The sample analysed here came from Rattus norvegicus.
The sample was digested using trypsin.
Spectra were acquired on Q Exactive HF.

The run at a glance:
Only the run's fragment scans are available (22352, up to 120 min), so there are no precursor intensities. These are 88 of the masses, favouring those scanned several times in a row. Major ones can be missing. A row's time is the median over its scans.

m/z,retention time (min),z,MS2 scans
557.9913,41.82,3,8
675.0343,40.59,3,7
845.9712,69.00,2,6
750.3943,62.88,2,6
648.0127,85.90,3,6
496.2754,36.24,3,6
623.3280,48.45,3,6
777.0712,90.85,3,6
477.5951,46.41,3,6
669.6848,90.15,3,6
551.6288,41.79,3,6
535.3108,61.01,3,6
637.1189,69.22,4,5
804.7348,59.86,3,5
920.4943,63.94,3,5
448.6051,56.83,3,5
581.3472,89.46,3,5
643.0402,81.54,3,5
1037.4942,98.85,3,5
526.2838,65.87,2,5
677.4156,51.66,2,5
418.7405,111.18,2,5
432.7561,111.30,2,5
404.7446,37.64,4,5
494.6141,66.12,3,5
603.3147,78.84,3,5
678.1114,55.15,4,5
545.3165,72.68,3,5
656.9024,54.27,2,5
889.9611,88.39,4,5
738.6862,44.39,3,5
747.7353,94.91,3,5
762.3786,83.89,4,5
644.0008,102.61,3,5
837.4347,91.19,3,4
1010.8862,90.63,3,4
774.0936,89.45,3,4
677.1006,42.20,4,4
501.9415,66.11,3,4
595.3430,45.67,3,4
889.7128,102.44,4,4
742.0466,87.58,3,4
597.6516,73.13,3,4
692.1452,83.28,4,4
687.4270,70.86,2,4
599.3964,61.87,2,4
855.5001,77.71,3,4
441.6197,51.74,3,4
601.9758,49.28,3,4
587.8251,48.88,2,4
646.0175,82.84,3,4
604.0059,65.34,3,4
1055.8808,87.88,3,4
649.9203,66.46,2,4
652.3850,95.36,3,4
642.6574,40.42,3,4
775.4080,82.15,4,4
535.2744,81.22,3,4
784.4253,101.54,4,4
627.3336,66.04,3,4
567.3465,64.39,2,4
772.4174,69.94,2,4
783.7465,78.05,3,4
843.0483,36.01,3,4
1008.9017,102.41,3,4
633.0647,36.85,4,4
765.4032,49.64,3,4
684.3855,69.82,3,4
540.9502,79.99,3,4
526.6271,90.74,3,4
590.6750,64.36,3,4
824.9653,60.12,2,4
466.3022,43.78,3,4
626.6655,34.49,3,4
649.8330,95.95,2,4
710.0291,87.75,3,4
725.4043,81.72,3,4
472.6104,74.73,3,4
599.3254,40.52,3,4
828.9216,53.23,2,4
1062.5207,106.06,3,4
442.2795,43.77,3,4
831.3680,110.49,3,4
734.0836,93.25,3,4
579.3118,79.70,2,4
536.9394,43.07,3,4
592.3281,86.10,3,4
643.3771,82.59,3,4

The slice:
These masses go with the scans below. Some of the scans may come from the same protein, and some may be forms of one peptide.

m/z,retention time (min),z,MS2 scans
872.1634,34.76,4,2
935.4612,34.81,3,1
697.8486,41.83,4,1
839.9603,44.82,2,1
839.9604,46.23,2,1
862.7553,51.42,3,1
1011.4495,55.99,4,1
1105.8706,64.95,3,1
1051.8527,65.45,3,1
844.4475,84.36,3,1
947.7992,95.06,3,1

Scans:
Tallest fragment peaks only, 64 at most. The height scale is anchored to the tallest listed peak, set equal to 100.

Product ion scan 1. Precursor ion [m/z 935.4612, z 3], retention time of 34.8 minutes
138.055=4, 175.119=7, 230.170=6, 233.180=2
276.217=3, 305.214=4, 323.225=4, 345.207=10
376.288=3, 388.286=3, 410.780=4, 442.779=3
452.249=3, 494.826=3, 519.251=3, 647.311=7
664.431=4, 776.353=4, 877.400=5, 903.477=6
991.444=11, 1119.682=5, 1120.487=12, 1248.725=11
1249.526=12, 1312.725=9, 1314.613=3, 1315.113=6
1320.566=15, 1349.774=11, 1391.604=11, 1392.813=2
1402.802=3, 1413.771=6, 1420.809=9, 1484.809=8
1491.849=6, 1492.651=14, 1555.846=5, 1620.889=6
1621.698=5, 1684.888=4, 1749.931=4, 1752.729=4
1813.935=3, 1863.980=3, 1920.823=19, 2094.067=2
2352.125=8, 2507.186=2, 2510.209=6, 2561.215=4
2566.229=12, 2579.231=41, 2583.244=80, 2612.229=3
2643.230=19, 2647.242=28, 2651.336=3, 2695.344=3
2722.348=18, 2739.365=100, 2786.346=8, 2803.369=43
Fragment assignments: 175.119: y1; 305.214: whole tag; 442.779: b2++; 452.249: b1; 519.251: y4; 647.311: y5; 776.353: y6; 877.400: y7; 991.444: y8; 1119.682: b5-CH4SO; 1120.487: y9; 1248.725: b6-CH4SO; 1249.526: y10; 1312.725: b6; 1320.566: y11; 1349.774: b7-CH4SO; 1391.604: y12; 1413.771: b7; 1420.809: b8-CH4SO; 1484.809: b8; 1491.849: b9-CH4SO; 1492.651: y13; 1555.846: b9; 1620.889: b10-CH4SO; 1621.698: y14; 1684.888: b10; 1749.931: b11-CH4SO; 1752.729: y15; 1813.935: b11; 1863.980: b12-CH4SO; 1920.823: y17; 2094.067: b14-CH4SO; 2612.229: b18-H2O
First choice: (+304.21)-M(+15.99)K(+304.21)PAMETAAEENTEQSQER (firm, 99%)
Source protein: Glycoprotein m6b (Gpm6b, A0A0G2JZB8)

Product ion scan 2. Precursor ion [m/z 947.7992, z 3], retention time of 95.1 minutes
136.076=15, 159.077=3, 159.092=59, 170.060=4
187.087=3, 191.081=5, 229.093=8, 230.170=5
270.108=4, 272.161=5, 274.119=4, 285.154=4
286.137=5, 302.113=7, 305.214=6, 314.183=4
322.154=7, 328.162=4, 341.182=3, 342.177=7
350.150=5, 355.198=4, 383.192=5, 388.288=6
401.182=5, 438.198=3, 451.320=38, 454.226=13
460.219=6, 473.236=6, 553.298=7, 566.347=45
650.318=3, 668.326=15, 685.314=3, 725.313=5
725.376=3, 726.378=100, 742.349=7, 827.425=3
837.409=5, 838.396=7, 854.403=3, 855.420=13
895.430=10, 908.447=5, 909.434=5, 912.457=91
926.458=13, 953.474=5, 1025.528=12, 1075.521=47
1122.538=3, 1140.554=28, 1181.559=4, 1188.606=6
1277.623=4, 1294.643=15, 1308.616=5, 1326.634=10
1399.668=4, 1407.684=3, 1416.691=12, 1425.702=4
Fragment assignments: 136.076: Y immonium; 159.077: b2; 159.092: W immonium; 229.093: internal GGN; 270.108: internal PDG; 272.161: b3; 274.119: internal DW-CO; 285.154: internal GNL; 302.113: internal DW; 305.214: whole tag; 322.154: internal YW-CO; 328.162: internal VGGN; 341.182: b4-H2O; 342.177: internal GGNL; 350.150: internal YW; 383.192: internal PDGL; 401.182: internal VDW; 451.320: y1; 473.236: b5; 553.298: internal PDGLAV; 566.347: y2; 685.314: b7; 725.313: b8-NH3; 726.378: y3; 827.425: a9; 837.409: b9-H2O; 838.396: b9-NH3; 855.420: b9; 895.430: y4-NH3; 908.447: b10-H2O; 909.434: b10-NH3; 912.457: y4; 926.458: b10; 1025.528: b11; 1075.521: y5; 1122.538: b12-H2O; 1140.554: b12; 1188.606: y6; 1308.616: b13-H2O; 1326.634: b13; 1399.668: y9-NH3; 1407.684: b14-H2O; 1416.691: y9; 1425.702: b14
First choice: TGLSNPDGLAVDWVGGNLYWC(+57.02)DK(+304.21) (firm, 99%)
Source protein: Prolow-density lipoprotein receptor-related protein 1 (Lrp1, G3V928)

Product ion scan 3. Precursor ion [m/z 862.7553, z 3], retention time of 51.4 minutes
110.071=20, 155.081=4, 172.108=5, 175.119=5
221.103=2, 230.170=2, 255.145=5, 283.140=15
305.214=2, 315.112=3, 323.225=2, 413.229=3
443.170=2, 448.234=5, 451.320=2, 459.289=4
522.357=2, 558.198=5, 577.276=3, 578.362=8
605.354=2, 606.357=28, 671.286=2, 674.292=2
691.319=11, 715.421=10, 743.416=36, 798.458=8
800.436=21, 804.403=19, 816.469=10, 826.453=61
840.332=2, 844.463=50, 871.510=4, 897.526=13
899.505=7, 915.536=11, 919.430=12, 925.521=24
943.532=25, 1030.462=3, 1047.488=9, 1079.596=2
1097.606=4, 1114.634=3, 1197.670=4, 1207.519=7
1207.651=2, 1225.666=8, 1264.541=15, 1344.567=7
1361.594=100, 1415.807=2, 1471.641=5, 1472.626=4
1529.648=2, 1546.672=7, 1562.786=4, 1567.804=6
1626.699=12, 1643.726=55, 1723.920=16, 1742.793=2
Fragment assignments: 110.071: H immonium; 155.081: internal PG; 175.119: y1; 283.140: internal PGQ; 305.214: whole tag; 315.112: internal PGC(+57.02); 443.170: internal QPGC(+57.02); 448.234: y3; 459.289: b2; 558.198: internal PGC(+57.02)QD; 577.276: y4; 578.362: a3; 606.357: b3; 671.286: internal PGC(+57.02)QDI; 674.292: y5-NH3; 691.319: y5; 715.421: a4; 743.416: b4; 804.403: y6; 816.469: a5; 826.453: b5-H2O; 844.463: b5; 915.536: a6; 919.430: y7; 925.521: b6-H2O; 943.532: b6; 1030.462: y8-NH3; 1047.488: y8; 1079.596: b8-H2O; 1097.606: b8; 1197.670: a9; 1207.519: y9; 1207.651: b9-H2O; 1225.666: b9; 1264.541: y10; 1344.567: y11-NH3; 1361.594: y11; 1471.641: y12-H2O; 1472.626: y12-NH3; 1529.648: y13-NH3; 1546.672: y13; 1626.699: y14-NH3; 1643.726: y14; 1742.793: y15
First choice: (+304.21)-PGFHTVPGQPGC(+57.02)QDINEC(+57.02)LR (firm, 99%)
Source protein: Prolow-density lipoprotein receptor-related protein 1 (Lrp1, G3V928)

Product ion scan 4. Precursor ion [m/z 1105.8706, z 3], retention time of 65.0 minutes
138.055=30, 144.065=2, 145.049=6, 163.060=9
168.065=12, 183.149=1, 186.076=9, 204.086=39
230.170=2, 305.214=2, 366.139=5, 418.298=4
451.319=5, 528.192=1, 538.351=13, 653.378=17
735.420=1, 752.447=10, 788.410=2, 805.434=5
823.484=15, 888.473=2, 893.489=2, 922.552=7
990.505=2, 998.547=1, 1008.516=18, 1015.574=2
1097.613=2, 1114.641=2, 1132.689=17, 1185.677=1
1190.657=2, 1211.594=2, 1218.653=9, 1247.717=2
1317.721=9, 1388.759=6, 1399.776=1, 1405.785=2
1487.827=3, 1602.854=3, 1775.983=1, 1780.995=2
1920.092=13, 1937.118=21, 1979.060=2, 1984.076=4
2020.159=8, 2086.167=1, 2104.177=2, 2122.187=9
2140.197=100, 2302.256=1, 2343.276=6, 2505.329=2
Fragment assignments: 138.055: HexNAc fragment oxonium; 144.065: HexNAc fragment oxonium; 168.065: HexNAc-2H2O oxonium; 186.076: HexNAc-H2O oxonium; 204.086: HexNAc oxonium; 305.214: whole tag; 366.139: HexHexNAc oxonium; 418.298: b1; 451.319: y1; 528.192: Hex2HexNAc oxonium; 538.351: y2; 653.378: y3; 735.420: y4-NH3; 752.447: y4; 788.410: b5-NH3; 805.434: b5; 823.484: y5; 922.552: y6; 998.547: b7-NH3; 1015.574: b7; 1097.613: b8-NH3; 1114.641: b8; 1132.689: y8; 1185.677: b9; 1247.717: y9; 1388.759: y11-NH3; 1399.776: b11; 1405.785: y11; 1937.118: Y0; 2140.197: Y1; 2343.276: Y2; 2505.329: Y3
First choice: (+304.21)-LN(+1378.48)GTDPIVAVDSK(+304.21) (good, 90%)
Source protein: Prolow-density lipoprotein receptor-related protein 1 (Lrp1, G3V928)

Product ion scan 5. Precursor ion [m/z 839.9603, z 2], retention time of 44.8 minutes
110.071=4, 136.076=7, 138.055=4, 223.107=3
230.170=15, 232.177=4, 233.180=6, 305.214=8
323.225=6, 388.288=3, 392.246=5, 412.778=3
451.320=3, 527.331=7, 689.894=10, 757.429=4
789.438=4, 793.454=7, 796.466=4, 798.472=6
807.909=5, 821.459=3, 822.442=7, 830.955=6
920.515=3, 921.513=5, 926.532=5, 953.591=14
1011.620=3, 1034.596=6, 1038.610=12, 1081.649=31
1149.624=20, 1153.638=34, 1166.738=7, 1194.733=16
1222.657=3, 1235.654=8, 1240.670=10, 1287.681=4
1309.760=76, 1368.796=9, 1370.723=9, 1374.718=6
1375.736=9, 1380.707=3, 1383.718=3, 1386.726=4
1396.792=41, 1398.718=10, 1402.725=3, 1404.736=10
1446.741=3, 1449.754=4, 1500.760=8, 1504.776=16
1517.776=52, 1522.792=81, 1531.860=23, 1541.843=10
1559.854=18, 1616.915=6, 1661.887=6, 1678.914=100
Fragment assignments: 136.076: Y immonium; 305.214: whole tag; 392.246: b1; 689.894: b7-H2O++; 830.955: p-H2O++; 953.591: b3; 1081.649: b4; 1166.738: a5; 1194.733: b5; 1287.681: y8; 1309.760: b6; 1368.796: a7; 1396.792: b7; 1531.860: a8; 1541.843: b8-H2O; 1559.854: b8; 1678.914: p
First choice: (+304.21)-SK(+304.21)EQLN(+0.98)SYT (firm, 99%)
Source protein: Glycoprotein m6b (Gpm6b, A0A0G2JZB8)

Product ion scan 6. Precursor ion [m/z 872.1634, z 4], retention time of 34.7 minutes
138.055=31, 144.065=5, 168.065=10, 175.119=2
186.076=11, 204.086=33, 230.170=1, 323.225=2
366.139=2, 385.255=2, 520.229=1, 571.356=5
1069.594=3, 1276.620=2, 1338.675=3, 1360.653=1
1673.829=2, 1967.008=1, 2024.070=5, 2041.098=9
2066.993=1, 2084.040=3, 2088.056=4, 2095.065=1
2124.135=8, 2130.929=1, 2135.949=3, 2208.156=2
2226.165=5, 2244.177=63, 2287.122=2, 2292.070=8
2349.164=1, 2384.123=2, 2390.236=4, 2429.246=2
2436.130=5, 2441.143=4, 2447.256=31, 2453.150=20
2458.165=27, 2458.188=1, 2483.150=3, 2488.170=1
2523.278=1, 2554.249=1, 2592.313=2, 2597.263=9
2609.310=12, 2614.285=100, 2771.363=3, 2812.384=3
Fragment assignments: 138.055: HexNAc fragment oxonium; 144.065: HexNAc fragment oxonium; 168.065: HexNAc-2H2O oxonium; 175.119: y1; 186.076: HexNAc-H2O oxonium; 204.086: HexNAc oxonium; 366.139: HexHexNAc oxonium; 385.255: y3; 571.356: y5; 1069.594: b4; 1338.675: b7-NH3; 2041.098: Y0; 2244.177: Y1; 2390.236: Y1+Fuc; 2447.256: Y2; 2609.310: Y3; 2771.363: Y4
First choice: (+304.21)-GC(+57.02)K(+304.21)DN(+1444.53)ATDSVPLR (good, 90%)
Source protein: Prolow-density lipoprotein receptor-related protein 1 (Lrp1, G3V928)

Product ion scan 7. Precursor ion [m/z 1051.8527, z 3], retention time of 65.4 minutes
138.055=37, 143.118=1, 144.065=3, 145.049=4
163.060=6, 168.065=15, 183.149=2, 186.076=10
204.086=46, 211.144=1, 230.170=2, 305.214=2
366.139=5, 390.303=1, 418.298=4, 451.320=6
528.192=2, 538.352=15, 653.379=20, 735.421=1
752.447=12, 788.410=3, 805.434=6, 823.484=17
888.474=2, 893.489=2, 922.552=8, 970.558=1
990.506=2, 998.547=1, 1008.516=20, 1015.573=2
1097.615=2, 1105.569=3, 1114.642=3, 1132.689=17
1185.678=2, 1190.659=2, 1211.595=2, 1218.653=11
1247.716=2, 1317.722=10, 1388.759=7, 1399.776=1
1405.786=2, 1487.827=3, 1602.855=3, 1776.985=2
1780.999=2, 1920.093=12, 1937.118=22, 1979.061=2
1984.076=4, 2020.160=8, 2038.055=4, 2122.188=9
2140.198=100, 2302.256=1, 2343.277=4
Fragment assignments: 138.055: HexNAc fragment oxonium; 144.065: HexNAc fragment oxonium; 168.065: HexNAc-2H2O oxonium; 183.149: internal PI-CO; 186.076: HexNAc-H2O oxonium; 204.086: HexNAc oxonium; 211.144: internal PI; 305.214: whole tag; 366.139: HexHexNAc oxonium; 390.303: a1; 418.298: b1; 451.320: y1; 528.192: Hex2HexNAc oxonium; 538.352: y2; 653.379: y3; 735.421: y4-NH3; 752.447: y4; 788.410: b5-NH3; 805.434: b5; 823.484: y5; 922.552: y6; 998.547: b7-NH3; 1015.573: b7; 1097.615: b8-NH3; 1114.642: b8; 1132.689: y8; 1185.678: b9; 1247.716: y9; 1388.759: y11-NH3; 1399.776: b11; 1405.786: y11; 1937.118: Y0; 2140.198: Y1; 2343.277: Y2
First choice: (+304.21)-LN(+1216.42)GTDPIVAVDSK(+304.21) (good, 90%)
Source protein: Prolow-density lipoprotein receptor-related protein 1 (Lrp1, G3V928)

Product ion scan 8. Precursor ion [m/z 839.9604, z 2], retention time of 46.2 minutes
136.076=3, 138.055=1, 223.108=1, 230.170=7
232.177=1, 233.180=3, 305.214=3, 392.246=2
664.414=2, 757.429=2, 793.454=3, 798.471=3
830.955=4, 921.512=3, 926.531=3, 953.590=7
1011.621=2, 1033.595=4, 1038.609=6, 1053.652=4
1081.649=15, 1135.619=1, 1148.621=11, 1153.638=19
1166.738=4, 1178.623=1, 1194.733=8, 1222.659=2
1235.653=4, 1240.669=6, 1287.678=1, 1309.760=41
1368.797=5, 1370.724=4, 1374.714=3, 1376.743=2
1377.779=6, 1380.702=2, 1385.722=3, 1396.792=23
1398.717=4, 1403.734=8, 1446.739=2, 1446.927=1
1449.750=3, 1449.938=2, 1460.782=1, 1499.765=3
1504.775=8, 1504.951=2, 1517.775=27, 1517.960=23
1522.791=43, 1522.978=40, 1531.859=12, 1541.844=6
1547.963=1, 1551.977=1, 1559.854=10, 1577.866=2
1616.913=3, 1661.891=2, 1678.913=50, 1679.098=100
The same precursor as scan 5. Shared peaks include scan 5's b1, b3, b4, b5, b6, b7, b8 and y8.
Fragment assignments: 136.076: Y immonium; 305.214: whole tag; 392.246: b1; 830.955: p-H2O++; 953.590: b3; 1053.652: a4; 1081.649: b4; 1166.738: a5; 1194.733: b5; 1287.678: y8; 1309.760: b6; 1368.797: a7; 1396.792: b7; 1531.859: a8; 1541.844: b8-H2O; 1559.854: b8; 1678.913: p
First choice: (+304.21)-SK(+304.21)EQLN(+0.98)SYT (firm, 99%)
Source protein: Glycoprotein m6b (Gpm6b, A0A0G2JZB8)

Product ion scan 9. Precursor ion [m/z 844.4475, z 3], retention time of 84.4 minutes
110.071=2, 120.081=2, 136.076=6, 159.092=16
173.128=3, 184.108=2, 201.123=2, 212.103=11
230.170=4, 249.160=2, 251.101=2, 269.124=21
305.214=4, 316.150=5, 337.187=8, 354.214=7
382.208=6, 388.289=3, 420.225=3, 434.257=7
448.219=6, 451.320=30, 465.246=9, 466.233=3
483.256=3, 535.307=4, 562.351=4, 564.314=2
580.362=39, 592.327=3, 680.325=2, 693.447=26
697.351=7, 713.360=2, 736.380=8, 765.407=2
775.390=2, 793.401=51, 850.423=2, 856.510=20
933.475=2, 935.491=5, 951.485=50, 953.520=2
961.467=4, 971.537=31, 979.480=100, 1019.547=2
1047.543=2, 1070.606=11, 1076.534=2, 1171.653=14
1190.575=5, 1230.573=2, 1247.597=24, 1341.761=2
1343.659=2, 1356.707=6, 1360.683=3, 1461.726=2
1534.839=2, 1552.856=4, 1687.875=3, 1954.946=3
Fragment assignments: 136.076: Y immonium; 159.092: W immonium; 173.128: internal TV-CO; 184.108: internal PN-CO; 201.123: internal TV; 212.103: internal PN; 269.124: internal PNG; 305.214: whole tag; 316.150: internal TVD; 382.208: internal PNGL; 434.257: b1; 451.320: y1; 483.256: internal PNGLT; 535.307: b2; 562.351: y2-H2O; 580.362: y2; 592.327: b3; 693.447: y3; 736.380: b5; 765.407: a6; 775.390: b6-H2O; 793.401: b6; 856.510: y4; 951.485: a7; 953.520: y5-H2O; 961.467: b7-H2O; 971.537: y5; 979.480: b7; 1070.606: y6; 1076.534: b8; 1171.653: y7; 1190.575: b9; 1230.573: b10-NH3; 1247.597: b10; 1341.761: y9; 1343.659: b11-NH3; 1360.683: b11; 1461.726: b12; 1534.839: y11-H2O; 1552.856: y11
First choice: (+304.21)-ETGSGGWPNGLTVDYLEK(+304.21) (firm, 99%)
Source protein: Prolow-density lipoprotein receptor-related protein 1 (Lrp1, G3V928)

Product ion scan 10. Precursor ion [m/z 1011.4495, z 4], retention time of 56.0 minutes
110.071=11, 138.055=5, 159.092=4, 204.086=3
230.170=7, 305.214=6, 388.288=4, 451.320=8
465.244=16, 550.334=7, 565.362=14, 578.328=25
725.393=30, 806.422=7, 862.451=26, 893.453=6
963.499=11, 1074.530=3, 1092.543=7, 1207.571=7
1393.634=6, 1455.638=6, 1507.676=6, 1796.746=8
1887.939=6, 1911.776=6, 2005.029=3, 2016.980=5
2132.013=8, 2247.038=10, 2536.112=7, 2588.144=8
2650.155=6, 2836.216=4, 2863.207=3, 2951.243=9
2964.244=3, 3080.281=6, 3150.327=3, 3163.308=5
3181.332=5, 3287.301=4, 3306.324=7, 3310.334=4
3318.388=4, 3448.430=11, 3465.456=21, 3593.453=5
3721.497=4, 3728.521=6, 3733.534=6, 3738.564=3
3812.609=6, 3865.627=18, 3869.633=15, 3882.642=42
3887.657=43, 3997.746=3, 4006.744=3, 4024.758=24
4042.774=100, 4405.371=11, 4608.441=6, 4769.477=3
Fragment assignments: 110.071: H immonium; 159.092: W immonium; 305.214: whole tag; 451.320: y1; 465.244: b1; 550.334: a2; 565.362: y2; 578.328: b2; 725.393: y3; 806.422: b4; 862.451: y4; 893.453: b5; 963.499: y5; 1074.530: y6-H2O; 1092.543: y6; 1207.571: y7; 1393.634: y9; 1455.638: b9; 1507.676: y10; 1796.746: y12; 1887.939: b10; 1911.776: y13; 2016.980: b11; 2132.013: b12; 2247.038: b13; 2536.112: b15; 2588.144: y16; 2650.155: b16; 2836.216: b18; 2863.207: y18; 2951.243: b19; 2964.244: y19; 3080.281: b20; 3150.327: y20; 3163.308: b21-H2O; 3181.332: b21; 3318.388: b22; 3448.430: y23-NH3; 3465.456: y23; 4042.774: p
First choice: (+304.21)-C(+57.02)IPMSWTC(+57.02)DK(+304.21)EDDC(+57.02)ENGEDETHC(+57.02)NK(+304.21) (firm, 99%)
Source protein: Prolow-density lipoprotein receptor-related protein 1 (Lrp1, G3V928)

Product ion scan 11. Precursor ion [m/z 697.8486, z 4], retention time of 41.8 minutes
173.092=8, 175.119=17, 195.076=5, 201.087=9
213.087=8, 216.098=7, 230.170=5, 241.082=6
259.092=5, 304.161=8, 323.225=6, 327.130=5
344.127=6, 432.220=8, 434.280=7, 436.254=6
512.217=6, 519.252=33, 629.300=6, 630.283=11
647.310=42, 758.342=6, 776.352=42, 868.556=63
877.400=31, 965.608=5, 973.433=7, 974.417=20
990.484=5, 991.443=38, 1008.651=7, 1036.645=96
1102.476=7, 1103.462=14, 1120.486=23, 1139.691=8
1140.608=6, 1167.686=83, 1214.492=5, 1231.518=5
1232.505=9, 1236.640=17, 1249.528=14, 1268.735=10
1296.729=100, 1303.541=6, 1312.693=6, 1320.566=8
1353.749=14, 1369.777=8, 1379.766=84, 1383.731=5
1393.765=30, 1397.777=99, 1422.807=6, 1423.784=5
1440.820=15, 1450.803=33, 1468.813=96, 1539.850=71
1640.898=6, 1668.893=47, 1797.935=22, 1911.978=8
Compared with scan 1, this peptide measures about 16.00 Da lighter. Shared peaks include that scan's y4, y5, y6, y7, y8, y9, y10 and y11. Moved by the same mass: scan 1's b1 to 436.254, b6 to 1296.729, b7 to 1397.777, b8 to 1468.813, b9 to 1539.850.
Fragment assignments: 173.092: internal TA; 175.119: y1; 201.087: internal AE; 216.098: internal NT; 241.082: internal EE-H2O; 259.092: internal EE; 304.161: y2; 432.220: y3; 436.254: b1; 519.252: y4; 629.300: y5-H2O; 630.283: y5-NH3; 647.310: y5; 758.342: y6-H2O; 776.352: y6; 868.556: b2; 877.400: y7; 965.608: b3; 973.433: y8-H2O; 974.417: y8-NH3; 991.443: y8; 1008.651: a4; 1036.645: b4; 1102.476: y9-H2O; 1103.462: y9-NH3; 1120.486: y9; 1139.691: a5; 1167.686: b5; 1231.518: y10-H2O; 1232.505: y10-NH3; 1249.528: y10; 1268.735: a6; 1296.729: b6; 1303.541: y11-NH3; 1320.566: y11; 1369.777: a7; 1379.766: b7-H2O; 1397.777: b7; 1440.820: a8; 1450.803: b8-H2O; 1468.813: b8; 1539.850: b9; 1640.898: a10; 1668.893: b10; 1797.935: b11; 1911.978: b12
First choice: (+304.21)-MK(+304.21)PAMETAAEENTEQSQER (firm, 99%)
Source protein: Glycoprotein m6b (Gpm6b, A0A0G2JZB8)

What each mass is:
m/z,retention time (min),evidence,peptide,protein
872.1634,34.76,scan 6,(+304.21)-GC(+57.02)K(+304.21)DN(+1444.53)ATDSVPLR,Lrp1
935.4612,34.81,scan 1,(+304.21)-M(+15.99)K(+304.21)PAMETAAEENTEQSQER,Gpm6b
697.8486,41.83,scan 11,(+304.21)-MK(+304.21)PAMETAAEENTEQSQER,Gpm6b
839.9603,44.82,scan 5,(+304.21)-SK(+304.21)EQLN(+0.98)SYT,Gpm6b
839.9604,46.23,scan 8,(+304.21)-SK(+304.21)EQLN(+0.98)SYT,Gpm6b
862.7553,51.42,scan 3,(+304.21)-PGFHTVPGQPGC(+57.02)QDINEC(+57.02)LR,Lrp1
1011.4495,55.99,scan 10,(+304.21)-C(+57.02)IPMSWTC(+57.02)DK(+304.21)EDDC(+57.02)ENGEDETHC(+57.02)NK(+304.21),Lrp1
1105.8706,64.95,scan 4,(+304.21)-LN(+1378.48)GTDPIVAVDSK(+304.21),Lrp1
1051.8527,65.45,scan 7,(+304.21)-LN(+1216.42)GTDPIVAVDSK(+304.21),Lrp1
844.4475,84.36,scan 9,(+304.21)-ETGSGGWPNGLTVDYLEK(+304.21),Lrp1
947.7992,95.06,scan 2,TGLSNPDGLAVDWVGGNLYWC(+57.02)DK(+304.21),Lrp1

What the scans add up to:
- Scans 1, 5, 8 and 11: 2 peptides of Glycoprotein m6b (Gpm6b, A0A0G2JZB8). These scans cover residues 1-19 and 320-328 of its 328 residues.
- Scans 2, 3, 4, 6, 7, 9 and 10: 6 peptides of Prolow-density lipoprotein receptor-related protein 1 (Lrp1, G3V928). These scans cover residues 1430-1447, 2124-2136, 2709-2733, 3100-3122, 3812-3831 and 4075-4087 of its 4545 residues.